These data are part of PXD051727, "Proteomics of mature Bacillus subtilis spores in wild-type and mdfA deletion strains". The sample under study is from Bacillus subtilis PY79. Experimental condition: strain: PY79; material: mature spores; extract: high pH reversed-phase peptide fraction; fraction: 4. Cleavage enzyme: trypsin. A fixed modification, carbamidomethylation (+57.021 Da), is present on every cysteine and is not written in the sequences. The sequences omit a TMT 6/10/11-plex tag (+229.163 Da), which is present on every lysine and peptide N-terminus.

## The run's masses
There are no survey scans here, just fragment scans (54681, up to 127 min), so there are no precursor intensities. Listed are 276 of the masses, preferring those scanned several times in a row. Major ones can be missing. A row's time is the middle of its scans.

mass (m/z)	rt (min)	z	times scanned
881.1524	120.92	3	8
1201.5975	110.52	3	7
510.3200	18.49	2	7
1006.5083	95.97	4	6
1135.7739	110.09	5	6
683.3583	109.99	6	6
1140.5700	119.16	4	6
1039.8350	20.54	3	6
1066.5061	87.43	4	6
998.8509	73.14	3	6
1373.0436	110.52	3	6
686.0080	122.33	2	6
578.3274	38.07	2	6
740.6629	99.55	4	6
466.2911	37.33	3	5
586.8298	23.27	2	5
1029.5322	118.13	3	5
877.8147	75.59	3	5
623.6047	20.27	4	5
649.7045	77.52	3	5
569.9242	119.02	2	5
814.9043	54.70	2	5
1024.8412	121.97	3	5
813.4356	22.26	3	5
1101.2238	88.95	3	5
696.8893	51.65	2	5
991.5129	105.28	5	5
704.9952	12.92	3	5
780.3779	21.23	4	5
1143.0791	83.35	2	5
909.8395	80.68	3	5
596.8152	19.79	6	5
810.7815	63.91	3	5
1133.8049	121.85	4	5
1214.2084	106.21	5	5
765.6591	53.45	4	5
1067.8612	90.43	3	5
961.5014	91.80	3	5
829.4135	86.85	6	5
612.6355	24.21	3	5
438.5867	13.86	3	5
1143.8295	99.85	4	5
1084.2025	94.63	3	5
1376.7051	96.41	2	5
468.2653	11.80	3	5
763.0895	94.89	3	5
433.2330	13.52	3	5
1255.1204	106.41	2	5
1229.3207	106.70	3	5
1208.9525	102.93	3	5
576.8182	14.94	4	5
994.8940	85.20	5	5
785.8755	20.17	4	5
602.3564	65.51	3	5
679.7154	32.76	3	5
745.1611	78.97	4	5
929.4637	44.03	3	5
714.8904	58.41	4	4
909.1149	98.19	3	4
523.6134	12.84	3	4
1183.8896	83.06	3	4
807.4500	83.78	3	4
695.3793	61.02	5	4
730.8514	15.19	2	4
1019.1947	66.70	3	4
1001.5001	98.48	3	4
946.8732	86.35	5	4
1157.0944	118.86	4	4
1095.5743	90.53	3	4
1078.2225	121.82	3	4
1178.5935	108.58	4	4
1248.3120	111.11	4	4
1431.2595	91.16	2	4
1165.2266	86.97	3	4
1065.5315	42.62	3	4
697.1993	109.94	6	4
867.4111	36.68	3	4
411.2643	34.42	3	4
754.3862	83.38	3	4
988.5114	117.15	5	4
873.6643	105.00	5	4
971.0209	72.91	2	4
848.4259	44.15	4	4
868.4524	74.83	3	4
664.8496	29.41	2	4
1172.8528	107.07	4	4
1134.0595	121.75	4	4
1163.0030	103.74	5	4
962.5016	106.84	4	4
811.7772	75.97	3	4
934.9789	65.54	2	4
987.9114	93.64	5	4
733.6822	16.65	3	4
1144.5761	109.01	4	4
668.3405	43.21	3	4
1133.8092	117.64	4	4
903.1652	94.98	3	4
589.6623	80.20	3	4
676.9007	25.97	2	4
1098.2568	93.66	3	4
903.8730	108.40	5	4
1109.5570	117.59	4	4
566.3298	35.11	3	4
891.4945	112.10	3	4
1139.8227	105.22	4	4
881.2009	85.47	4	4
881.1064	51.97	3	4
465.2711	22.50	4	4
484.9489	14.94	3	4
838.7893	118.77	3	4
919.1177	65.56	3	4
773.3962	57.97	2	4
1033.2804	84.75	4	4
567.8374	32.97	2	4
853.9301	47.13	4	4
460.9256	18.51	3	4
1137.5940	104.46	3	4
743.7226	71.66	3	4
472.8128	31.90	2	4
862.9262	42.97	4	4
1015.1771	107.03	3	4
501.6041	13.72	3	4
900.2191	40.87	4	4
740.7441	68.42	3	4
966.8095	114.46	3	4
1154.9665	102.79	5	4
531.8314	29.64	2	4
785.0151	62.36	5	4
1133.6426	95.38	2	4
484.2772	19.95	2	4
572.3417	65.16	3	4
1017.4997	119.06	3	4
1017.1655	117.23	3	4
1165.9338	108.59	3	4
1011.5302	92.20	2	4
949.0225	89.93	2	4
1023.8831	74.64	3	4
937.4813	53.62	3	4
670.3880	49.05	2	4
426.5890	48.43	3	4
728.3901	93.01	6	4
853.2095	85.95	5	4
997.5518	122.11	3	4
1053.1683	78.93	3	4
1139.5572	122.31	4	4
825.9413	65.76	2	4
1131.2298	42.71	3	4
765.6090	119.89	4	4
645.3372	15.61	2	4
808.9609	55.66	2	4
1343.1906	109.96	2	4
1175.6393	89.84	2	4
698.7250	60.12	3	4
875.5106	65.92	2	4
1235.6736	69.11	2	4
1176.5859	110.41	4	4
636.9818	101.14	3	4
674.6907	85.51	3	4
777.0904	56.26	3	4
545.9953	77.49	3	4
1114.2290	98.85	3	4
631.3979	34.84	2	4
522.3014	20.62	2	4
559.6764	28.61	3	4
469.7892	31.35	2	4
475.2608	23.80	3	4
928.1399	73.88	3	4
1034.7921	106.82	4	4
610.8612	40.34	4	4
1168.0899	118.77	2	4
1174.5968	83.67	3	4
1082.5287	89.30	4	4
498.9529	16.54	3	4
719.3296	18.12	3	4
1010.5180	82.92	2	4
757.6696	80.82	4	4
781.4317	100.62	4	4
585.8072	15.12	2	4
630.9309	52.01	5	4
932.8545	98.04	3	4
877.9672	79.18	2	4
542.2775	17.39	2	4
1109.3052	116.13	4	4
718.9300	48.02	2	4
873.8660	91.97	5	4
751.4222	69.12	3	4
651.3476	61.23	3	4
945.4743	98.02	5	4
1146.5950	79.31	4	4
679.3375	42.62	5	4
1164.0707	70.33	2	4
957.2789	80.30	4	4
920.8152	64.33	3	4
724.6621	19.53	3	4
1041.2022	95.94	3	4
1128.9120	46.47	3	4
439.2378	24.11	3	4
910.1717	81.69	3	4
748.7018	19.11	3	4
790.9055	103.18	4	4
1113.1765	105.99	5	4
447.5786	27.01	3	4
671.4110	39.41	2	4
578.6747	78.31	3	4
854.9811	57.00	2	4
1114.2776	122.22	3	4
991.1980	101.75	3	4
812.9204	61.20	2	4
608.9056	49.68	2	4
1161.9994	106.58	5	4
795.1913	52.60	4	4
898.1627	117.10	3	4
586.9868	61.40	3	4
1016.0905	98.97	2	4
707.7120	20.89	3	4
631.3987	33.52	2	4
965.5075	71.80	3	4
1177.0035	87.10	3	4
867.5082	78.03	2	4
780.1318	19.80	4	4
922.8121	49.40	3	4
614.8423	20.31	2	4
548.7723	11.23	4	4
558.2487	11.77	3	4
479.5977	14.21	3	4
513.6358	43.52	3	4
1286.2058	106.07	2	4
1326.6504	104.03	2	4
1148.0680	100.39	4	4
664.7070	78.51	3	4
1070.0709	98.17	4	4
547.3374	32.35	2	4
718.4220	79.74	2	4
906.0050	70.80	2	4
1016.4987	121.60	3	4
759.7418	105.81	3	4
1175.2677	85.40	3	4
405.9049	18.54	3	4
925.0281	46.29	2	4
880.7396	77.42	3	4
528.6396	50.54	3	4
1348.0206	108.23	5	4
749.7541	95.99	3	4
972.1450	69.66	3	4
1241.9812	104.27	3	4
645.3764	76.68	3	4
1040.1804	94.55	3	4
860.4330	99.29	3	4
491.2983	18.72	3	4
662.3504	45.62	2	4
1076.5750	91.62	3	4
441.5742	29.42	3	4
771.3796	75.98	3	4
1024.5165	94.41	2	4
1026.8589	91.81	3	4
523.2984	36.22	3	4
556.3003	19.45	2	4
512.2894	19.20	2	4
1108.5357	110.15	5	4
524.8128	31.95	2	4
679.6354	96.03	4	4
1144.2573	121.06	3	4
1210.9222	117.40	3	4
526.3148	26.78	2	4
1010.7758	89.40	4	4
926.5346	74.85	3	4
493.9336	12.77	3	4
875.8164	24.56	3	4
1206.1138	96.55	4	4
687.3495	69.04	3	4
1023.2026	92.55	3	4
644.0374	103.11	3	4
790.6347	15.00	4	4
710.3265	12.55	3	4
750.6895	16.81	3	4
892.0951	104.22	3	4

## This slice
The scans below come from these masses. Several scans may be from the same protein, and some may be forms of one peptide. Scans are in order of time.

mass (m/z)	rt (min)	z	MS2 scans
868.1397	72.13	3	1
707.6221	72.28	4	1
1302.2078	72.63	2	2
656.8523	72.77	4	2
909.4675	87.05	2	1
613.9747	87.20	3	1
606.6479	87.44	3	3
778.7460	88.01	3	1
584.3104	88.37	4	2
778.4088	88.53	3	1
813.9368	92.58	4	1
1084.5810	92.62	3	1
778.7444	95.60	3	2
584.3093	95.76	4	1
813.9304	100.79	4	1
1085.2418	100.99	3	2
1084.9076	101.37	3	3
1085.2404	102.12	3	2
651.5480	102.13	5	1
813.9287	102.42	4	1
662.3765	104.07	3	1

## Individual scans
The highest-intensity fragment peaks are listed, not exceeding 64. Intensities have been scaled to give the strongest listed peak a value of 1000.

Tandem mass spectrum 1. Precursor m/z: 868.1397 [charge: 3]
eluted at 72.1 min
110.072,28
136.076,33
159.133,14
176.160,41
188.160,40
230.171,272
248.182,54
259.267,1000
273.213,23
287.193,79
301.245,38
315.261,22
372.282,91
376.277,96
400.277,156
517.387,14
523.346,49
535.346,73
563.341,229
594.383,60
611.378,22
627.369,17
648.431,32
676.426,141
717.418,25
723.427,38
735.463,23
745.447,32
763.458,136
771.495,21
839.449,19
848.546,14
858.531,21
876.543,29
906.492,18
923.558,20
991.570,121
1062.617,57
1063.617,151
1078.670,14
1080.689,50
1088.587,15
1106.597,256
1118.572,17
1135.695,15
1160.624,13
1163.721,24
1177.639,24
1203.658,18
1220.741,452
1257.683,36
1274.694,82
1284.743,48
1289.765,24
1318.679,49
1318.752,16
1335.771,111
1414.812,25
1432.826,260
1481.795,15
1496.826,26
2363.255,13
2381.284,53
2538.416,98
Annotated peaks: 376.277 is y1+ +K, 523.346 is y2+ +F, 594.383 is y3+ +A, 723.427 is y4+ +E, 1080.689 is y5+ +K, 1284.743 is y7+ +GM[+15.9949], 1496.826 is y9+ +PD, 287.193 is b1+ +G, 400.277 is b2+ +L, 563.341 is b3+ +Y, 676.426 is b4+ +L, 763.458 is b5+ +S, 876.543 is b6+ +I, 991.570 is b7+ +D, 1106.597 is b8+ +D, 1203.658 is b9+ +P, 1318.679 is b10+ +D, 1163.721 is y6-CH4SO+, 1220.741 is y7-CH4SO+, 1335.771 is y8-CH4SO+, 1432.826 is y9-CH4SO+, 745.447 is b5-H2O+, 858.531 is b6-H2O+, 1088.587 is b8-H2O+, 372.282 is a2+, 535.346 is a3+, 648.431 is a4+, 735.463 is a5+, 848.546 is a6+, 136.076 is immonium Y, 230.171 is tag ion
Best candidate: GLYLSIDDPDGM[+15.9949]KEAFK (confidence 0.99)

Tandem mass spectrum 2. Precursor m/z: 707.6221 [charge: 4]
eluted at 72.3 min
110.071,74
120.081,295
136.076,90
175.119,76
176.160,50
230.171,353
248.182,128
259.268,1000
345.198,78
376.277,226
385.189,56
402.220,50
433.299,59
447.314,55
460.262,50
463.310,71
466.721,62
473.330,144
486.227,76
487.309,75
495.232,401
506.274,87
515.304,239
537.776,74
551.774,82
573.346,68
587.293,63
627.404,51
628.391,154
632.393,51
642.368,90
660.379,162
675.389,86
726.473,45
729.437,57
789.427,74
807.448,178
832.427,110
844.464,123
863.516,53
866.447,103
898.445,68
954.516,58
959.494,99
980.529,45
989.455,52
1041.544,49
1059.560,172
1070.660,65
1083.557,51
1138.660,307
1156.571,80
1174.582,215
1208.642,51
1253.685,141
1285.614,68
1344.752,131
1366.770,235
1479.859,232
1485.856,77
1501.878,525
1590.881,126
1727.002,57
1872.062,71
Annotated peaks: 175.119 is y1+ +R, 506.274 is y4+ +PYA, 1138.660 is y7+ +FQK, 1253.685 is y8+ +D, 1366.770 is y9+ +L, 1479.859 is y10+ +L, 627.404 is b4+, 1590.881 is y11-NH3+, 1041.544 is b8-CH4SO+, 1156.571 is b9-CH4SO+, 120.081 is immonium F, 136.076 is immonium Y, 230.171 is tag ion
Best candidate: NGLLTDDM[+15.9949]DQLLDFQKPYAR (confidence 0.90)

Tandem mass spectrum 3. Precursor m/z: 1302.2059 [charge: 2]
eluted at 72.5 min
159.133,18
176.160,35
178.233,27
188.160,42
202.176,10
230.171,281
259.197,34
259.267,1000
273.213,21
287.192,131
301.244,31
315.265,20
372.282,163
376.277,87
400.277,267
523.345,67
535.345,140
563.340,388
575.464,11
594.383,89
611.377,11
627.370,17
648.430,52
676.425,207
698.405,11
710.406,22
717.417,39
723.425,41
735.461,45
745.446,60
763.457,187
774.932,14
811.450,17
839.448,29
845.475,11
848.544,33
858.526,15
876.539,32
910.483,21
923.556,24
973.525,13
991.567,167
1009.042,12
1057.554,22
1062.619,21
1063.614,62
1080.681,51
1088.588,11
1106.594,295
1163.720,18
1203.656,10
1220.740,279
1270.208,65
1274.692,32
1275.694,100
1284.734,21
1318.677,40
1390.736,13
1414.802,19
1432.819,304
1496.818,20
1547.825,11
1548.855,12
Annotated peaks: 376.277 is y1+ +K, 523.345 is y2+ +F, 594.383 is y3+ +A, 723.425 is y4+ +E, 1080.681 is y5+ +K, 1284.734 is y7+ +GM[+15.9949], 1496.818 is y9+ +PD, 287.192 is b1+ +G, 400.277 is b2+ +L, 563.340 is b3+ +Y, 676.425 is b4+ +L, 763.457 is b5+ +S, 876.539 is b6+ +I, 991.567 is b7+ +D, 1106.594 is b8+ +D, 1203.656 is b9+ +P, 1318.677 is b10+ +D, 1163.720 is y6-CH4SO+, 1220.740 is y7-CH4SO+, 1432.819 is y9-CH4SO+, 745.446 is b5-H2O+, 858.526 is b6-H2O+, 1088.588 is b8-H2O+, 259.197 is a1+, 372.282 is a2+, 535.345 is a3+, 648.430 is a4+, 735.461 is a5+, 848.544 is a6+, 230.171 is tag ion
Best candidate: GLYLSIDDPDGM[+15.9949]KEAFK with an M+1 precursor (confidence 0.99)

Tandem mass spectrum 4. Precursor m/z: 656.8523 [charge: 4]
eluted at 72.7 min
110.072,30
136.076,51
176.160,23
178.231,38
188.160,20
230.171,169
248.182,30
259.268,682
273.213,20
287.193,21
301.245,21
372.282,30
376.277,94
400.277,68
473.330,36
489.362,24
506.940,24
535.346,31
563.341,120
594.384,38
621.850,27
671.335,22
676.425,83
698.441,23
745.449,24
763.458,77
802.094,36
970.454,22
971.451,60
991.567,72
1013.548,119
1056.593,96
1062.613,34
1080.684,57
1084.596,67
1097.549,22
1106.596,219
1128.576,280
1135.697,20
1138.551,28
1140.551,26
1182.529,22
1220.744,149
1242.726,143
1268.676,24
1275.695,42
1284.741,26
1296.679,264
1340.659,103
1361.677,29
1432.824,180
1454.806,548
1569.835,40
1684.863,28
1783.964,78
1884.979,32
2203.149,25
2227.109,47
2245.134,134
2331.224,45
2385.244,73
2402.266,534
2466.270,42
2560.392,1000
Against scan 1, the neutral mass is about 21.98 Da heavier. Shared peaks include that scan's b2+, b3+, b4+, b5+, y1+, y3+, y5+ and y7+. Shifted by that mass: that scan's b7+ to 1013.548, b8+ to 1128.576, b10+ to 1340.659.
Annotated peaks: 376.277 is y1+ +K, 594.384 is y3+ +AF, 1080.684 is y5+ +KE, 1284.741 is y7+ +GM[+15.9949], 287.193 is b1+ +G, 400.277 is b2+ +L, 563.341 is b3+ +Y, 676.425 is b4+ +L, 763.458 is b5+ +S, 1013.548 is b7+ +ID[+21.9819], 1128.576 is b8+ +D, 1340.659 is b10+ +PD, 1220.744 is y7-CH4SO+, 1432.824 is y9-CH4SO+, 1684.863 is y11-CH4SO+, 1884.979 is y13-CH4SO+, 745.449 is b5-H2O+, 372.282 is a2+, 535.346 is a3+, 136.076 is immonium Y, 230.171 is tag ion
Best candidate: GLYLSIDDPDGM[+15.9949]KEAFK, carrying a sodium ion in place of a proton (+21.982 Da) at an undetermined site (confidence 0.90)

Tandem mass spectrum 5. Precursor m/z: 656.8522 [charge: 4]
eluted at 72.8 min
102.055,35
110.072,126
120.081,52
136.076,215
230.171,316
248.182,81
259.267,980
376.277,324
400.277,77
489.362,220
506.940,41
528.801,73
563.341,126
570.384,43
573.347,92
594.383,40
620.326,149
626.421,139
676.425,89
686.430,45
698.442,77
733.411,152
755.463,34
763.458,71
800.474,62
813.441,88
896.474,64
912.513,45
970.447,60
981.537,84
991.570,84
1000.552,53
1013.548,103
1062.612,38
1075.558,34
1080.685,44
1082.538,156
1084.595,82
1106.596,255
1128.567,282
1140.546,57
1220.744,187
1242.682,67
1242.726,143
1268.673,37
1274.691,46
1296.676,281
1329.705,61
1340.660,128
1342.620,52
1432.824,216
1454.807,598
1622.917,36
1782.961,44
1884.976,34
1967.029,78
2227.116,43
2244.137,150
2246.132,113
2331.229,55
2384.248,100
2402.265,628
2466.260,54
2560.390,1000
Annotated peaks: nothing assigned
Best candidate: no reliable match

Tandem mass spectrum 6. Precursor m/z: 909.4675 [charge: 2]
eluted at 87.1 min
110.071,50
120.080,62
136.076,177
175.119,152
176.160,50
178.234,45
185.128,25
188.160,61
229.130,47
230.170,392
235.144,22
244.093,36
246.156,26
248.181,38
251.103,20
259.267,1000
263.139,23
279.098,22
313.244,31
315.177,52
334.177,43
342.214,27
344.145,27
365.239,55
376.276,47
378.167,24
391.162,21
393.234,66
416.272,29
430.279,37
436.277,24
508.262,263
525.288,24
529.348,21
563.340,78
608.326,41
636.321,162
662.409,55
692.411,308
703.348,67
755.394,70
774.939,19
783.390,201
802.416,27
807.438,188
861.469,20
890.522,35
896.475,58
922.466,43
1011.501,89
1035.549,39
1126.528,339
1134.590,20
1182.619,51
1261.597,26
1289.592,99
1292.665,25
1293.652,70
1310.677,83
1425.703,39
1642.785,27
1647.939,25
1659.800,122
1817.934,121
Annotated peaks: 175.119 is y1+ +R, 246.156 is y2+ +A, 430.279 is y4+ +AL, 529.348 is y5+ +V, 692.411 is y6+ +Y, 807.438 is y7+ +D, 922.466 is y8+ +D, 1035.549 is y9+ +I, 1182.619 is y10+ +F, 1310.677 is y11+ +Q, 1425.703 is y12+ +D, 393.234 is b1+ +Y, 508.262 is b2+ +D, 636.321 is b3+ +Q, 783.390 is b4+ +F, 896.475 is b5+ +I, 1011.501 is b6+ +D, 1126.528 is b7+ +D, 1289.592 is b8+ +Y, 229.130 is y2-NH3+, 342.214 is y3-NH3+, 1292.665 is y11-H2O+, 1293.652 is y11-NH3+, 365.239 is a1+, 608.326 is a3+, 755.394 is a4+, 1261.597 is a8+, 1817.934 is parent+, 185.128 is int. AL, 235.144 is int. YV-CO, 244.093 is int. DQ, 251.103 is int. DY-CO, 263.139 is int. YV, 279.098 is int. DY, 334.177 is int. YVA, 344.145 is int. IDD, 378.167 is int. DYV, 391.162 is int. DQF, 120.080 is immonium F, 136.076 is immonium Y, 230.170 is tag ion
Best candidate: YDQFIDDYVALAR (confidence 0.99)

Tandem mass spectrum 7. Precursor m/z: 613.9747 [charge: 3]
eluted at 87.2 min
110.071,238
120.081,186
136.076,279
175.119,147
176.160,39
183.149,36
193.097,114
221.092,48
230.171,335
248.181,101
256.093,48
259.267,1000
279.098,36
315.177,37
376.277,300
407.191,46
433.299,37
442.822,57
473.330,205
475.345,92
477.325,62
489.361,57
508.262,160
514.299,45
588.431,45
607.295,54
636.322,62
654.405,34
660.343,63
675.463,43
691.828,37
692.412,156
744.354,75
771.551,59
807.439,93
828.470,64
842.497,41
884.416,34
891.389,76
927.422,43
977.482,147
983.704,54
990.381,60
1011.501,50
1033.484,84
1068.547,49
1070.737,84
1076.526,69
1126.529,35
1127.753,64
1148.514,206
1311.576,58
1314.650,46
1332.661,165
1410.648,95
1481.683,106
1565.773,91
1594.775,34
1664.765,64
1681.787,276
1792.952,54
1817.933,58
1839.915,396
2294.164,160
Compared with scan 6, the neutral mass is about 21.98 Da heavier. Recurring here: that scan's b2+, b3+, y1+, y6+ and y7+. Moved by the same mass: that scan's b6+ to 1033.484, b7+ to 1148.514, b8+ to 1311.576, y11+ to 1332.661.
Annotated peaks: 175.119 is y1+ +R, 692.412 is y6+, 807.439 is y7+ +D, 1332.661 is y11+, 508.262 is b2+ +YD, 636.322 is b3+ +Q, 1033.484 is b6+ +FID[+21.9819], 1148.514 is b7+ +D, 1311.576 is b8+ +Y, 1410.648 is b9+ +V, 1481.683 is b10+ +A, 1594.775 is b11+ +L, 927.422 is y8-NH3+, 1314.650 is y11-H2O+, 1839.915 is parent+, 120.081 is immonium F, 136.076 is immonium Y, 230.171 is tag ion
Best candidate: YDQFIDDYVALAR, carrying a sodium ion in place of a proton (+21.982 Da) at an undetermined site (confidence 0.90)

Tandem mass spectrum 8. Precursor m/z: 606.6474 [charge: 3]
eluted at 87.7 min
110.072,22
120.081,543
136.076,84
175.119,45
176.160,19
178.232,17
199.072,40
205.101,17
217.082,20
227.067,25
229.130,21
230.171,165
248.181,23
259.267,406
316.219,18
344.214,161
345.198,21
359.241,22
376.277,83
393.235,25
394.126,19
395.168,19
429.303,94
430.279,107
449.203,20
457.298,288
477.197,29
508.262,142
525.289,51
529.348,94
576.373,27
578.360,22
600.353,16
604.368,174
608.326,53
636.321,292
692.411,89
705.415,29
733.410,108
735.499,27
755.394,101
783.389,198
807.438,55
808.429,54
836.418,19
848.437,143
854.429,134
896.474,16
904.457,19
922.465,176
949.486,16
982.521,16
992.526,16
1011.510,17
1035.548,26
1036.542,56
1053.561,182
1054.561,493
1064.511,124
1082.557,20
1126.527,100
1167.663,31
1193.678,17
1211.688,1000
Same neutral mass as scan 6, in a different charge state. The peaks in common include scan 6's b7+, y1+, y4+, y5+, y6+, y7+, y8+ and y9+.
Annotated peaks: 175.119 is y1+ +R, 359.241 is y3+ +LA, 430.279 is y4+ +A, 529.348 is y5+ +V, 692.411 is y6+ +Y, 807.438 is y7+ +D, 922.465 is y8+ +D, 1035.548 is y9+ +I, 393.235 is b1+ +Y, 508.262 is b2+ +D, 636.321 is b3+ +Q, 783.389 is b4+ +F, 896.474 is b5+ +I, 1011.510 is b6+ +D, 1126.527 is b7+ +D, 229.130 is y2-NH3+, 904.457 is y8-H2O+, 608.326 is a3+, 755.394 is a4+, 394.126 is int. DDY, 449.203 is int. DYVA, 120.081 is immonium F, 136.076 is immonium Y, 230.171 is tag ion
Best candidate: YDQFIDDYVALAR (confidence 0.99)

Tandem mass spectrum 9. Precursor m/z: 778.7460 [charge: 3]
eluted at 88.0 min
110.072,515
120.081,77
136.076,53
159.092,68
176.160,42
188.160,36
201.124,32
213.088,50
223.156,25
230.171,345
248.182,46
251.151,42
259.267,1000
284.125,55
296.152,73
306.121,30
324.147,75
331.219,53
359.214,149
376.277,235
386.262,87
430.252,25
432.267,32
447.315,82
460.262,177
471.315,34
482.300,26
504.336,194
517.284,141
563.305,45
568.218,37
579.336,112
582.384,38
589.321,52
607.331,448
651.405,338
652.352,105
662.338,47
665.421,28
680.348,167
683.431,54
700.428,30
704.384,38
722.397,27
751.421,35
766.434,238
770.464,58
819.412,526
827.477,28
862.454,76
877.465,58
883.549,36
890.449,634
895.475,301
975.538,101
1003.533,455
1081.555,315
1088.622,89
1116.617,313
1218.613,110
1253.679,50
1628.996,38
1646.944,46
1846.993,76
Annotated peaks: 376.277 is y1+ +K, 447.315 is y2+ +A, 504.336 is y3+ +G, 651.405 is y4+ +F, 766.434 is y5+ +D, 895.475 is y6+ +E, 1081.555 is y7+ +W, 1218.613 is y8+ +H, 359.214 is b1+ +E, 460.262 is b2+ +T, 607.331 is b3+ +F, 704.384 is b4+ +P, 819.412 is b5+ +N[+0.9840], 890.449 is b6+ +A, 1003.533 is b7+ +L, 1116.617 is b8+ +L, 1253.679 is b9+ +H, 877.465 is y6-H2O+, 589.321 is b3-H2O+, 331.219 is a1+, 432.267 is a2+, 579.336 is a3+, 862.454 is a6+, 975.538 is a7+, 1088.622 is a8+, 213.088 is int. PN[+0.9840], 223.156 is int. LH-CO, 251.151 is int. LH, 284.125 is int. PN[+0.9840]A, 296.152 is int. HW-CO, 324.147 is int. HW, 568.218 is int. HWED, 110.072 is immonium H, 120.081 is immonium F, 159.092 is immonium W, 230.171 is tag ion
Best candidate: ETFPN[+0.9840]ALLHWEDFGAK (confidence 0.99)

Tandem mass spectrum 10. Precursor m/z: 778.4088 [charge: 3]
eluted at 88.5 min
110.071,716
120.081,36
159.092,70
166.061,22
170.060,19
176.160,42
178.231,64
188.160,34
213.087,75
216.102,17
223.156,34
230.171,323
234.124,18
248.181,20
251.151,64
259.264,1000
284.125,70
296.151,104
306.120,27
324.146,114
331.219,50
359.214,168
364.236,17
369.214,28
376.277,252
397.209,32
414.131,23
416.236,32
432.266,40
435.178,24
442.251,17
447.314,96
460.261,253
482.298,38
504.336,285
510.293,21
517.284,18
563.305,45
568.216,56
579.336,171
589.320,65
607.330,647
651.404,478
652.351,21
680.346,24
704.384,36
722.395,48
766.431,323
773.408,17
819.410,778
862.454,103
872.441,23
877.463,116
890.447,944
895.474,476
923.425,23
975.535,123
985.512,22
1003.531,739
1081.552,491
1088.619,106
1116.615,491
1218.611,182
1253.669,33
Against scan 9, the neutral mass is about 1.01 Da lighter. Shared peaks include that scan's y1+, y2+, y3+, y4+, y5+, y6+, y7+ and y8+.
Annotated peaks: 376.277 is y1+ +K, 447.314 is y2+ +A, 504.336 is y3+ +G, 651.404 is y4+ +F, 766.431 is y5+ +D, 895.474 is y6+ +E, 1081.552 is y7+ +W, 1218.611 is y8+ +H, 359.214 is b1+ +E, 460.261 is b2+ +T, 607.330 is b3+ +F, 704.384 is b4+ +P, 877.463 is y6-H2O+, 442.251 is b2-H2O+, 589.320 is b3-H2O+, 872.441 is b6-NH3+, 331.219 is a1+, 432.266 is a2+, 579.336 is a3+, 223.156 is int. LH-CO, 251.151 is int. LH, 296.151 is int. HW-CO, 324.146 is int. HW, 364.236 is int. LLH, 568.216 is int. HWED, 110.071 is immonium H, 120.081 is immonium F, 159.092 is immonium W, 230.171 is tag ion
Best candidate: ETFPNALLHWEDFGAK (confidence 0.90)

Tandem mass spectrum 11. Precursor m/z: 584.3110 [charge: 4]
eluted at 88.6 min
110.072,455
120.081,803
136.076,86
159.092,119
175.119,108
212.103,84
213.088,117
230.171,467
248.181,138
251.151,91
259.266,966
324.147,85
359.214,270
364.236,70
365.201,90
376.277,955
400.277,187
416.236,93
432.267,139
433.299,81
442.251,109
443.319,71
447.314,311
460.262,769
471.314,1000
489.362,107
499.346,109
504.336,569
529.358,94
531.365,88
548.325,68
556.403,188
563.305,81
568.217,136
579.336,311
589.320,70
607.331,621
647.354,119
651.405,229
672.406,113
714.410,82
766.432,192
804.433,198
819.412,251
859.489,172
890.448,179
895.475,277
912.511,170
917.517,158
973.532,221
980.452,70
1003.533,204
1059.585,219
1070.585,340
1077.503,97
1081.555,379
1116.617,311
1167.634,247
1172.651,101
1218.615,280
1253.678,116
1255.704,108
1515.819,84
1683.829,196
Same neutral mass as scan 9, at another charge. Shared peaks include scan 9's y1+, y2+, y3+, y4+, y5+, y6+, y7+ and y8+.
Annotated peaks: 376.277 is y1+ +K, 447.314 is y2+ +A, 504.336 is y3+ +G, 651.405 is y4+ +F, 766.432 is y5+ +D, 895.475 is y6+ +E, 1081.555 is y7+ +W, 1218.615 is y8+ +H, 1515.819 is y11+ +ALL, 359.214 is b1+ +E, 460.262 is b2+ +T, 607.331 is b3+ +F, 819.412 is b5+ +PN[+0.9840], 890.448 is b6+ +A, 1003.533 is b7+ +L, 1116.617 is b8+ +L, 1253.678 is b9+ +H, 1683.829 is b12+ +WED, 442.251 is b2-H2O+, 589.320 is b3-H2O+, 432.267 is a2+, 579.336 is a3+, 213.088 is int. PN[+0.9840], 251.151 is int. LH, 324.147 is int. HW, 364.236 is int. LLH, 568.217 is int. HWED, 647.354 is int. PN[+0.9840]ALLH, 110.072 is immonium H, 120.081 is immonium F, 159.092 is immonium W, 230.171 is tag ion
Best candidate: ETFPN[+0.9840]ALLHWEDFGAK (confidence 0.98)

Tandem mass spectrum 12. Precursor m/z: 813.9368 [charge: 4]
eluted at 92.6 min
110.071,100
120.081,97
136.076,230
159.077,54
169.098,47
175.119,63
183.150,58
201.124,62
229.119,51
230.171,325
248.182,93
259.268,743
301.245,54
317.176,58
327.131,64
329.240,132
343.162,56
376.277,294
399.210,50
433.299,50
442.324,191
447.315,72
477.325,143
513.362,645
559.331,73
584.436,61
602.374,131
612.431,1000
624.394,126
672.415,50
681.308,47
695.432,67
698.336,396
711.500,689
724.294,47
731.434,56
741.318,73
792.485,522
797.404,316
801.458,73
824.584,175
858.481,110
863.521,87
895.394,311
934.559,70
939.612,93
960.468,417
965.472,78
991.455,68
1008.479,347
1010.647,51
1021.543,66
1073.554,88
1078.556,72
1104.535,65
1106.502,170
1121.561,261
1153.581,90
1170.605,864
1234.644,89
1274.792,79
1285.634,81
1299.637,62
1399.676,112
Annotated peaks: 175.119 is y1+ +R, 399.210 is y3+ +HS, 698.336 is y6+ +GNQ, 797.404 is y7+ +V, 960.468 is y8+ +Y, 1073.554 is y9+ +L, 1170.605 is y10+ +P, 1285.634 is y11+ +D, 1399.676 is y12+ +N, 329.240 is b1+ +V, 442.324 is b2+ +L, 513.362 is b3+ +A, 612.431 is b4+ +V, 711.500 is b5+ +V, 824.584 is b6+ +L, 939.612 is b7+ +D, 1010.647 is b8+ +A, 681.308 is y6-NH3+, 1153.581 is y10-NH3+, 301.245 is a1+, 584.436 is a4+, 159.077 is int. GT, 201.124 is int. SL, 229.119 is int. LD, 327.131 is int. NDP, 343.162 is int. LND, 110.071 is immonium H, 136.076 is immonium Y, 230.171 is tag ion
Best candidate: VLAVVLDAGTNQESLLNDPLYVGNQHSR with an M+1 precursor (confidence 0.95)

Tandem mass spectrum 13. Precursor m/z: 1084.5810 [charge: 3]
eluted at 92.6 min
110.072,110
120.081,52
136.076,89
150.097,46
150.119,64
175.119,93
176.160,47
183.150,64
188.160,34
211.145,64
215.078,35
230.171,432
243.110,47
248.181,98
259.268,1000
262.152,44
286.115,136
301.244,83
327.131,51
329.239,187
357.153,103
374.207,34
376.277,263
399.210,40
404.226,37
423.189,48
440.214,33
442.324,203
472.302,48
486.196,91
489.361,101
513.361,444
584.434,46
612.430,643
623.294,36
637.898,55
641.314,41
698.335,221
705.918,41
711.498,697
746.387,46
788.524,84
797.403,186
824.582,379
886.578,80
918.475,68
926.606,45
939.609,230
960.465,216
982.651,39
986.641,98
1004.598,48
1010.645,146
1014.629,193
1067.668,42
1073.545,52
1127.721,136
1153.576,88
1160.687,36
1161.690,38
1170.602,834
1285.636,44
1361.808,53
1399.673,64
Annotated peaks: 175.119 is y1+ +R, 262.152 is y2+ +S, 399.210 is y3+ +H, 641.314 is y5+ +NQ, 698.335 is y6+ +G, 797.403 is y7+ +V, 960.465 is y8+ +Y, 1073.545 is y9+ +L, 1170.602 is y10+ +P, 1285.636 is y11+ +D, 1399.673 is y12+ +N, 329.239 is b1+ +V, 442.324 is b2+ +L, 513.361 is b3+ +A, 612.430 is b4+ +V, 711.498 is b5+ +V, 824.582 is b6+ +L, 939.609 is b7+ +D, 1010.645 is b8+ +A, 1067.668 is b9+ +G, 1153.576 is y10-NH3+, 301.244 is a1+, 584.434 is a4+, 982.651 is a8+, 183.150 is int. PL-CO, 211.145 is int. PL, 243.110 is int. NQ, 327.131 is int. NDP, 374.207 is int. PLY, 440.214 is int. LNDP, 110.072 is immonium H, 136.076 is immonium Y, 230.171 is tag ion
Best candidate: VLAVVLDAGTNQESLLNDPLYVGNQHSR (confidence 0.99)

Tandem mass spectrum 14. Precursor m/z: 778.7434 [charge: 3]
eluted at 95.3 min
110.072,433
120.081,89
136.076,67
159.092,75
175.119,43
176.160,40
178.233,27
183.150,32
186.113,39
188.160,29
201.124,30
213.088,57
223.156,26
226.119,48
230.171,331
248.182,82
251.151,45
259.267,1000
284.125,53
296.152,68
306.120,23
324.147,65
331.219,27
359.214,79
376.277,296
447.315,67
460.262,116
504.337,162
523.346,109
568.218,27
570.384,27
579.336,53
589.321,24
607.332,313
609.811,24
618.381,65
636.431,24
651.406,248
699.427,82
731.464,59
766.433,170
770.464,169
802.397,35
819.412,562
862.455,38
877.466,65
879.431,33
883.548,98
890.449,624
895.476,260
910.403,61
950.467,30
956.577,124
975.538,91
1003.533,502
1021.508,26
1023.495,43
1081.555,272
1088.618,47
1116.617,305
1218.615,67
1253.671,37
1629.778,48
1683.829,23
Same neutral mass as scan 11, at another charge, but 7 min later. The peaks in common include scan 11's y1+, y2+, y3+, y4+, y5+, y6+, y7+ and y8+.
Annotated peaks: 376.277 is y1+ +K, 447.315 is y2+ +A, 504.337 is y3+ +G, 651.406 is y4+ +F, 766.433 is y5+ +D, 895.476 is y6+ +E, 1081.555 is y7+ +W, 1218.615 is y8+ +H, 609.811 is y8++, 359.214 is b1+ +E, 460.262 is b2+ +T, 607.332 is b3+ +F, 819.412 is b5+ +PN[+0.9840], 890.449 is b6+ +A, 1003.533 is b7+ +L, 1116.617 is b8+ +L, 1253.671 is b9+ +H, 1683.829 is b12+ +WED, 877.466 is y6-H2O+, 589.321 is b3-H2O+, 331.219 is a1+, 579.336 is a3+, 862.455 is a6+, 975.538 is a7+, 1088.618 is a8+, 213.088 is int. PN[+0.9840], 223.156 is int. LH-CO, 251.151 is int. LH, 284.125 is int. PN[+0.9840]A, 296.152 is int. HW-CO, 324.147 is int. HW, 568.218 is int. HWED, 110.072 is immonium H, 120.081 is immonium F, 159.092 is immonium W, 230.171 is tag ion
Best candidate: ETFPN[+0.9840]ALLHWEDFGAK (confidence 0.98)

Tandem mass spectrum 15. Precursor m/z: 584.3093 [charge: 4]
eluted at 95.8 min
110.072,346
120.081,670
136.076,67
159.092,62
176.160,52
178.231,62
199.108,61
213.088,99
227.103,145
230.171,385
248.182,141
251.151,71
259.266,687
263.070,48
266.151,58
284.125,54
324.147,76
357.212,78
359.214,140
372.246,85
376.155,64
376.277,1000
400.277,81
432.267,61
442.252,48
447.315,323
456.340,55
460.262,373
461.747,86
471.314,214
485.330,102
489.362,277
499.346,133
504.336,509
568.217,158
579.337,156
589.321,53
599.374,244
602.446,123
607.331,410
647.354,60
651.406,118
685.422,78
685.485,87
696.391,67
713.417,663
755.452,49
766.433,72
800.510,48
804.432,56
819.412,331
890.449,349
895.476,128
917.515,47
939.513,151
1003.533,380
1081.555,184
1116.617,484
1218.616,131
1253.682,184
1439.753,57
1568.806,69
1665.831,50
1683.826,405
Same neutral mass as scan 14, in a different charge state and at about the same time. Shared peaks include that scan's y1+, y2+, y3+, y4+, y5+, y6+, y7+ and y8+.
Annotated peaks: 376.277 is y1+ +K, 447.315 is y2+ +A, 504.336 is y3+ +G, 651.406 is y4+ +F, 766.433 is y5+ +D, 895.476 is y6+ +E, 1081.555 is y7+ +W, 1218.616 is y8+ +H, 359.214 is b1+ +E, 460.262 is b2+ +T, 607.331 is b3+ +F, 819.412 is b5+ +PN[+0.9840], 890.449 is b6+ +A, 1003.533 is b7+ +L, 1116.617 is b8+ +L, 1253.682 is b9+ +H, 1439.753 is b10+ +W, 1568.806 is b11+ +E, 1683.826 is b12+ +D, 442.252 is b2-H2O+, 589.321 is b3-H2O+, 1665.831 is b12-H2O+, 432.267 is a2+, 579.337 is a3+, 213.088 is int. PN[+0.9840], 251.151 is int. LH, 284.125 is int. PN[+0.9840]A, 324.147 is int. HW, 568.217 is int. HWED, 647.354 is int. PN[+0.9840]ALLH, 110.072 is immonium H, 120.081 is immonium F, 159.092 is immonium W, 230.171 is tag ion
Best candidate: ETFPN[+0.9840]ALLHWEDFGAK (confidence 0.98)

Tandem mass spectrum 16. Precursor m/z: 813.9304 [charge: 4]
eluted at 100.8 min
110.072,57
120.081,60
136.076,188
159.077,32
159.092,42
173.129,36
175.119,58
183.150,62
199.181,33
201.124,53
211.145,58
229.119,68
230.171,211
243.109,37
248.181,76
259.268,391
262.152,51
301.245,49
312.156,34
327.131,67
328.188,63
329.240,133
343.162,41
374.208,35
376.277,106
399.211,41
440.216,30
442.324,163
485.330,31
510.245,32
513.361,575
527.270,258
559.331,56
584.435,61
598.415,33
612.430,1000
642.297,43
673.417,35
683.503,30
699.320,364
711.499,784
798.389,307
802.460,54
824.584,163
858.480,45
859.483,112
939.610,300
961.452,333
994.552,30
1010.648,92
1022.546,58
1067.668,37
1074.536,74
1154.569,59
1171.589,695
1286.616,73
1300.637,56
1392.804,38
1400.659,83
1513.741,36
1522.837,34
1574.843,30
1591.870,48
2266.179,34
Compared with scan 13, the neutral mass is about 0.97 Da heavier. Shared peaks include scan 13's b5+, b6+, b7+, b8+, b9+, y1+, y2+ and y3+. Shifted by that mass: scan 13's y5+ to 642.297, y6+ to 699.320, y7+ to 798.389, y8+ to 961.452, y9+ to 1074.536.
Annotated peaks: 175.119 is y1+ +R, 262.152 is y2+ +S, 399.211 is y3+ +H, 527.270 is y4+ +Q, 642.297 is y5+ +N[+0.9840], 699.320 is y6+ +G, 798.389 is y7+ +V, 961.452 is y8+ +Y, 1074.536 is y9+ +L, 1171.589 is y10+ +P, 1286.616 is y11+ +D, 1400.659 is y12+ +N, 1513.741 is y13+ +L, 329.240 is b1+ +V, 442.324 is b2+ +L, 513.361 is b3+ +A, 612.430 is b4+ +V, 711.499 is b5+ +V, 824.584 is b6+ +L, 939.610 is b7+ +D, 1010.648 is b8+ +A, 1067.668 is b9+ +G, 510.245 is y4-NH3+, 1154.569 is y10-NH3+, 1392.804 is b12-H2O+, 1522.837 is b13-NH3+, 301.245 is a1+, 584.435 is a4+, 683.503 is a5+, 159.077 is int. GT, 173.129 is int. SL-CO, 183.150 is int. PL-CO, 201.124 is int. SL, 211.145 is int. PL, 229.119 is int. LD, 243.109 is int. NQ, 327.131 is int. NDP, 328.188 is int. VLD, 343.162 is int. LND, 374.208 is int. PLY, 440.216 is int. LNDP, 110.072 is immonium H, 136.076 is immonium Y, 230.171 is tag ion
Best candidate: VLAVVLDAGTNQESLLNDPLYVGN[+0.9840]QHSR (confidence 0.99)

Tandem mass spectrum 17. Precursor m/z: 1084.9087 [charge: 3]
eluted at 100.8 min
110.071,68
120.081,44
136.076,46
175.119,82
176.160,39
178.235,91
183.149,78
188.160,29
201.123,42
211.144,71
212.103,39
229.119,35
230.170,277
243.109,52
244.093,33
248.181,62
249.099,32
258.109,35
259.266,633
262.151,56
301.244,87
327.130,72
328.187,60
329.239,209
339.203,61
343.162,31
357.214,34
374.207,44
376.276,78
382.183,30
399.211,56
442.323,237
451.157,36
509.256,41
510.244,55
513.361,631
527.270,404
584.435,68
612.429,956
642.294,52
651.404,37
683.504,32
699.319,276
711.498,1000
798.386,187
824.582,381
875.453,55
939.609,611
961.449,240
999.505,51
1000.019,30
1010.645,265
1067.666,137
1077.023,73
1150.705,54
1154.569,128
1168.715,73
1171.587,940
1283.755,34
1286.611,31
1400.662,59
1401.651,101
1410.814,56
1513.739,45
Same neutral mass as scan 16, at another charge and at about the same time. Recurring here: that scan's y5+, y6+, y7+, y8+, y10+, y11+, y12+ and y13+.
Annotated peaks: 175.119 is y1+ +R, 262.151 is y2+ +S, 399.211 is y3+ +H, 527.270 is y4+ +Q, 642.294 is y5+ +N[+0.9840], 699.319 is y6+ +G, 798.386 is y7+ +V, 961.449 is y8+ +Y, 1171.587 is y10+ +PL, 1286.611 is y11+ +D, 1400.662 is y12+ +N, 1513.739 is y13+ +L, 329.239 is b1+ +V, 442.323 is b2+ +L, 513.361 is b3+ +A, 612.429 is b4+ +V, 711.498 is b5+ +V, 824.582 is b6+ +L, 939.609 is b7+ +D, 1010.645 is b8+ +A, 1067.666 is b9+ +G, 1168.715 is b10+ +T, 1410.814 is b12+ +NQ, 382.183 is y3-NH3+, 509.256 is y4-H2O+, 510.244 is y4-NH3+, 1154.569 is y10-NH3+, 1150.705 is b10-H2O+, 301.244 is a1+, 584.435 is a4+, 683.504 is a5+, 183.149 is int. PL-CO, 201.123 is int. SL, 211.144 is int. PL, 229.119 is int. LD, 243.109 is int. NQ, 244.093 is int. N[+0.9840]Q, 258.109 is int. QE, 327.130 is int. NDP, 328.187 is int. VLD, 343.162 is int. LND, 374.207 is int. PLY, 110.071 is immonium H, 136.076 is immonium Y, 230.170 is tag ion
Best candidate: VLAVVLDAGTNQESLLNDPLYVGN[+0.9840]QHSR (confidence 0.99)

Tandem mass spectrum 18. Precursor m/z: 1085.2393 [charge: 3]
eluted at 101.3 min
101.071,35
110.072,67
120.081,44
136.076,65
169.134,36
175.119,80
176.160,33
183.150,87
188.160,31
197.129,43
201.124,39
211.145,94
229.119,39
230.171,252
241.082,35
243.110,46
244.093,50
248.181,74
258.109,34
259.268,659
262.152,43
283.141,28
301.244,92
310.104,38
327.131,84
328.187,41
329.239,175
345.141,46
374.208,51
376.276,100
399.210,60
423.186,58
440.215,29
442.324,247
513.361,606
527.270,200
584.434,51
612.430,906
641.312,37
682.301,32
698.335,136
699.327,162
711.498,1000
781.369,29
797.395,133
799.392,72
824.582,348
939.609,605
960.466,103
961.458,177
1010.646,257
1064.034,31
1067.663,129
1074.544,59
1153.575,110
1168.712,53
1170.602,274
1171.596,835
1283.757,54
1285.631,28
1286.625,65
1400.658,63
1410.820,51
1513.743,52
Annotated peaks: 175.119 is y1+ +R, 262.152 is y2+ +S, 399.210 is y3+ +H, 527.270 is y4+ +Q, 641.312 is y5+ +N, 698.335 is y6+ +G, 960.466 is y8+ +YV, 1170.602 is y10+ +PL, 1285.631 is y11+ +D, 1400.658 is y12+ +N[+0.9840], 1513.743 is y13+ +L, 329.239 is b1+ +V, 442.324 is b2+ +L, 513.361 is b3+ +A, 612.430 is b4+ +V, 711.498 is b5+ +V, 824.582 is b6+ +L, 939.609 is b7+ +D, 1010.646 is b8+ +A, 1067.663 is b9+ +G, 1168.712 is b10+ +T, 1410.820 is b12+ +NQ, 1153.575 is y10-NH3+, 301.244 is a1+, 584.434 is a4+, 183.150 is int. PL-CO, 201.124 is int. SL, 211.145 is int. PL, 229.119 is int. LD, 243.110 is int. NQ, 244.093 is int. DAG, 258.109 is int. QE, 327.131 is int. QES-H2O, 328.187 is int. VLD, 345.141 is int. QES, 374.208 is int. PLY, 101.071 is immonium Q, 110.072 is immonium H, 136.076 is immonium Y, 230.171 is tag ion, 1171.596 is y10+ M+1, 1286.625 is y11+ M+1
Best candidate: VLAVVLDAGTNQESLLN[+0.9840]DPLYVGNQHSR with an M+1 precursor (confidence 0.85); alternatively none of these (confidence 0.15)

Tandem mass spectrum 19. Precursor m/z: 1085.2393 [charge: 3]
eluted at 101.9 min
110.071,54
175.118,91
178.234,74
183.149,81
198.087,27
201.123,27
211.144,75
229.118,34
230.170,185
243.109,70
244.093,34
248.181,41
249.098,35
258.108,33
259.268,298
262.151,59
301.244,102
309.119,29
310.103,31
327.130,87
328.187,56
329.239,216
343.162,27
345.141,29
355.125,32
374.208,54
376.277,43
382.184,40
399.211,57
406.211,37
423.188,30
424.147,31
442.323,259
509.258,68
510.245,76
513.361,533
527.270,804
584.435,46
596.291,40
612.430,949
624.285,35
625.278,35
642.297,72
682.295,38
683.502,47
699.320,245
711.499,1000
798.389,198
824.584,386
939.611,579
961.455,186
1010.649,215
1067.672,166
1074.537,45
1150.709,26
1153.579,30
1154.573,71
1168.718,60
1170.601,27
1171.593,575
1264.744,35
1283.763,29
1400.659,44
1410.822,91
Annotated peaks: 175.118 is y1+ +R, 262.151 is y2+ +S, 399.211 is y3+ +H, 527.270 is y4+ +Q, 642.297 is y5+ +N[+0.9840], 699.320 is y6+ +G, 798.389 is y7+ +V, 961.455 is y8+ +Y, 1074.537 is y9+ +L, 1171.593 is y10+ +P, 1400.659 is y12+ +ND, 329.239 is b1+ +V, 442.323 is b2+ +L, 513.361 is b3+ +A, 612.430 is b4+ +V, 711.499 is b5+ +V, 824.584 is b6+ +L, 939.611 is b7+ +D, 1010.649 is b8+ +A, 1067.672 is b9+ +G, 1168.718 is b10+ +T, 1410.822 is b12+ +NQ, 382.184 is y3-NH3+, 509.258 is y4-H2O+, 510.245 is y4-NH3+, 624.285 is y5-H2O+, 682.295 is y6-NH3+, 1153.579 is y10-H2O+, 1154.573 is y10-NH3+, 1150.709 is b10-H2O+, 1264.744 is b11-H2O+, 301.244 is a1+, 584.435 is a4+, 683.502 is a5+, 183.149 is int. PL-CO, 201.123 is int. SL, 211.144 is int. PL, 229.118 is int. LD, 243.109 is int. NQ, 244.093 is int. N[+0.9840]Q, 258.108 is int. QE, 327.130 is int. NDP, 328.187 is int. VLD, 343.162 is int. LND, 345.141 is int. QES, 374.208 is int. PLY, 110.071 is immonium H, 230.170 is tag ion
Best candidate: VLAVVLDAGTNQESLLNDPLYVGN[+0.9840]QHSR with an M+1 precursor (confidence 0.85); alternatively none of these (confidence 0.15)

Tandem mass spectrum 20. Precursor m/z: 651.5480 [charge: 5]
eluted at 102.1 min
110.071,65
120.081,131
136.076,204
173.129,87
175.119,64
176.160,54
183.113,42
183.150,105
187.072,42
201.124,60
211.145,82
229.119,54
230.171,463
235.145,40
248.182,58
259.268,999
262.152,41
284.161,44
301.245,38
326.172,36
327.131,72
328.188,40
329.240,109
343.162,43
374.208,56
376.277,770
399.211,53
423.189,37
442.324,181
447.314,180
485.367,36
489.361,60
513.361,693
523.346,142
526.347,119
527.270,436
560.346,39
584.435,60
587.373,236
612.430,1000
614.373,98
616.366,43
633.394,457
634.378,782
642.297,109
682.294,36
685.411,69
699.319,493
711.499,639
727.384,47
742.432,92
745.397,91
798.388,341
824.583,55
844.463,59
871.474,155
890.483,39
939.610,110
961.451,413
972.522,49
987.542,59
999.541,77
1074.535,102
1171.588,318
Annotated peaks: 175.119 is y1+ +R, 262.152 is y2+ +S, 399.211 is y3+ +H, 527.270 is y4+ +Q, 642.297 is y5+ +N[+0.9840], 699.319 is y6+ +G, 798.388 is y7+ +V, 961.451 is y8+ +Y, 1074.535 is y9+ +L, 1171.588 is y10+ +P, 329.240 is b1+ +V, 442.324 is b2+ +L, 513.361 is b3+ +A, 612.430 is b4+ +V, 711.499 is b5+ +V, 824.583 is b6+ +L, 939.610 is b7+ +D, 682.294 is y6-NH3+, 301.245 is a1+, 485.367 is a3+, 584.435 is a4+, 173.129 is int. SL-CO, 183.113 is int. SL-H2O, 183.150 is int. PL-CO, 187.072 is int. DA, 201.124 is int. SL, 211.145 is int. PL, 229.119 is int. LD, 326.172 is int. DPL, 327.131 is int. NDP, 328.188 is int. VLD, 343.162 is int. LND, 374.208 is int. PLY, 110.071 is immonium H, 136.076 is immonium Y, 230.171 is tag ion
Best candidate: VLAVVLDAGTNQESLLNDPLYVGN[+0.9840]QHSR with an M+1 precursor (confidence 0.85); alternatively none of these (confidence 0.15)

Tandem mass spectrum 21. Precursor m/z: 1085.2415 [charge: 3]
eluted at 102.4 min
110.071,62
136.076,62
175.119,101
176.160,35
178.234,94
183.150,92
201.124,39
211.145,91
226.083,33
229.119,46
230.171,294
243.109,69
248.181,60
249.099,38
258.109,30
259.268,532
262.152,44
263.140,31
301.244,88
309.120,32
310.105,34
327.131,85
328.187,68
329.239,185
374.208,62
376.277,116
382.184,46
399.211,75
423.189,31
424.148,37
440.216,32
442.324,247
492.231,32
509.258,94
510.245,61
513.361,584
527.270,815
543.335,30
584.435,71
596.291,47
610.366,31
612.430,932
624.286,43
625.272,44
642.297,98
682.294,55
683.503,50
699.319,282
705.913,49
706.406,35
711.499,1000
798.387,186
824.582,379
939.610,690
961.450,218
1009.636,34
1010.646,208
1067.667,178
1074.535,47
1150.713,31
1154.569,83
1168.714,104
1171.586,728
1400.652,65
Annotated peaks: 175.119 is y1+ +R, 262.152 is y2+ +S, 399.211 is y3+ +H, 527.270 is y4+ +Q, 642.297 is y5+ +N[+0.9840], 699.319 is y6+ +G, 798.387 is y7+ +V, 961.450 is y8+ +Y, 1074.535 is y9+ +L, 1171.586 is y10+ +P, 1400.652 is y12+ +ND, 329.239 is b1+ +V, 442.324 is b2+ +L, 513.361 is b3+ +A, 612.430 is b4+ +V, 711.499 is b5+ +V, 824.582 is b6+ +L, 939.610 is b7+ +D, 1010.646 is b8+ +A, 1067.667 is b9+ +G, 1168.714 is b10+ +T, 382.184 is y3-NH3+, 509.258 is y4-H2O+, 510.245 is y4-NH3+, 624.286 is y5-H2O+, 625.272 is y5-NH3+, 682.294 is y6-NH3+, 1154.569 is y10-NH3+, 1150.713 is b10-H2O+, 301.244 is a1+, 584.435 is a4+, 683.503 is a5+, 183.150 is int. PL-CO, 201.124 is int. SL, 211.145 is int. PL, 229.119 is int. LD, 243.109 is int. NQ, 258.109 is int. QE, 263.140 is int. YV, 327.131 is int. NDP, 328.187 is int. VLD, 374.208 is int. PLY, 440.216 is int. LNDP, 110.071 is immonium H, 136.076 is immonium Y, 230.171 is tag ion
Best candidate: VLAVVLDAGTNQESLLNDPLYVGN[+0.9840]QHSR with an M+1 precursor (confidence 0.85); alternatively none of these (confidence 0.15)

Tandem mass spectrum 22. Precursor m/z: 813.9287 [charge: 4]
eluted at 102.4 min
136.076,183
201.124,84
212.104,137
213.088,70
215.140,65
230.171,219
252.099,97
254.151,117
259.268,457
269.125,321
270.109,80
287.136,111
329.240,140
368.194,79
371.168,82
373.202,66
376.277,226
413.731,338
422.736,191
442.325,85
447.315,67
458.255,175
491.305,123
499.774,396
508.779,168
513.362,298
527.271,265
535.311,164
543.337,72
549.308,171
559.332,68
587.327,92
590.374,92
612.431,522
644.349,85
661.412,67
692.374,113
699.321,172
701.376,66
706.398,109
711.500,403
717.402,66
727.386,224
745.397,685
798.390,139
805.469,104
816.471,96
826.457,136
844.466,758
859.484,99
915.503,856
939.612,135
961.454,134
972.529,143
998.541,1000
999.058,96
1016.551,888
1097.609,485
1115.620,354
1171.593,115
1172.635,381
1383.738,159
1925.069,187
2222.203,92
Same precursor as scan 16, but 2 min later. Recurring here: scan 16's b4+, b5+, b7+, y4+, y6+, y7+, y8+ and y10+.
Annotated peaks: 527.271 is y4+, 699.321 is y6+ +GN[+0.9840], 798.390 is y7+ +V, 961.454 is y8+ +Y, 1171.593 is y10+ +PL, 329.240 is b1+ +V, 442.325 is b2+ +L, 513.362 is b3+ +A, 612.431 is b4+ +V, 711.500 is b5+ +V, 939.612 is b7+ +LD, 136.076 is immonium Y, 230.171 is tag ion
Best candidate: VLAVVLDAGTNQESLLNDPLYVGN[+0.9840]QHSR (confidence 0.90)

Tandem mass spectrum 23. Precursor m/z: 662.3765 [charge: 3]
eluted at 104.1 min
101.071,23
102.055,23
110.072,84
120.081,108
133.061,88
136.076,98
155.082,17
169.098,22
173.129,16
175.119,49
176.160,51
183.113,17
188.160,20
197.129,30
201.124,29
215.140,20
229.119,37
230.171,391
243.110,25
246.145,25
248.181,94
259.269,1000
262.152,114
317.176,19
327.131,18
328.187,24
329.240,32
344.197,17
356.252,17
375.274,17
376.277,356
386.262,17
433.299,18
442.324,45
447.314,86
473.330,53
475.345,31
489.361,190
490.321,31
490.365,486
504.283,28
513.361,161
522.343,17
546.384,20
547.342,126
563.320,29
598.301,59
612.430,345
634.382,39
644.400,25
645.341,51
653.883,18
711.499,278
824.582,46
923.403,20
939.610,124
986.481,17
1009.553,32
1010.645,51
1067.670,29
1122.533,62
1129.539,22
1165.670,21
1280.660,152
Compared with scan 13, this peptide measures about 1266.61 Da lighter. The peaks in common include scan 13's b2+, b3+, b4+, b5+, b6+, b7+, b8+ and b9+. Moved by the same mass: scan 13's y12+ to 133.061 (y1+ here).
Annotated peaks: 133.061 is y1+ +N, 246.145 is y2+ +L, 329.240 is b1+ +V, 442.324 is b2+ +L, 513.361 is b3+ +A, 612.430 is b4+ +V, 711.499 is b5+ +V, 824.582 is b6+ +L, 939.610 is b7+ +D, 1010.645 is b8+ +A, 1067.670 is b9+ +G, 229.119 is y2-NH3+, 328.187 is int. VLD, 101.071 is immonium Q, 102.055 is immonium E, 230.171 is tag ion
Best candidate: VLAVVLDAGTNQESLLN (confidence 0.99)

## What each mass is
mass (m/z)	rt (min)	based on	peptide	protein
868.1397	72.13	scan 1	GLYLSIDDPDGM[+15.9949]KEAFK	malS
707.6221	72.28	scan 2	NGLLTDDM[+15.9949]DQLLDFQKPYAR	malS
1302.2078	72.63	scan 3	GLYLSIDDPDGM[+15.9949]KEAFK with an M+1 precursor	malS
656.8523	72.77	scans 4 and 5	GLYLSIDDPDGM[+15.9949]KEAFK plus a sodium ion in place of a proton (+21.982 Da), site not determined	malS
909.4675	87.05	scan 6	YDQFIDDYVALAR	malS
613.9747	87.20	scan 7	YDQFIDDYVALAR and a sodium ion in place of a proton (+21.982 Da), position not fixed by the fragments	malS
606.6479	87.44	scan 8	YDQFIDDYVALAR	malS
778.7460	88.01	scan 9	ETFPN[+0.9840]ALLHWEDFGAK	malS
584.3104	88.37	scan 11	ETFPN[+0.9840]ALLHWEDFGAK	malS
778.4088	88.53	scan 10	ETFPNALLHWEDFGAK	malS
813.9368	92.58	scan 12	VLAVVLDAGTNQESLLNDPLYVGNQHSR with an M+1 precursor	malS
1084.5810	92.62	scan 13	VLAVVLDAGTNQESLLNDPLYVGNQHSR	malS
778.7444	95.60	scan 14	ETFPN[+0.9840]ALLHWEDFGAK	malS
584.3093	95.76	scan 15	ETFPN[+0.9840]ALLHWEDFGAK	malS
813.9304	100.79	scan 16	VLAVVLDAGTNQESLLNDPLYVGN[+0.9840]QHSR	malS
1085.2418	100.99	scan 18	VLAVVLDAGTNQESLLN[+0.9840]DPLYVGNQHSR with an M+1 precursor	malS
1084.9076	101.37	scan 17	VLAVVLDAGTNQESLLNDPLYVGN[+0.9840]QHSR	malS
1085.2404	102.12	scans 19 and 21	VLAVVLDAGTNQESLLNDPLYVGN[+0.9840]QHSR with an M+1 precursor	malS
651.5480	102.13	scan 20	VLAVVLDAGTNQESLLNDPLYVGN[+0.9840]QHSR with an M+1 precursor	malS
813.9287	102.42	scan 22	VLAVVLDAGTNQESLLNDPLYVGN[+0.9840]QHSR	malS
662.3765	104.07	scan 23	VLAVVLDAGTNQESLLN	malS

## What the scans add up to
- Scans 1, 2, 3, 4, 6, 7, 8, 9, 10, 11, 12, 13, 14, 15, 16, 17, 18, 19, 20, 21, 22 and 23: 6 peptides of NAD-dependent malic enzyme 3 (malS, O34389). These scans cover residues 125-141, 193-220, 226-254 and 341-360 of its 566 residues.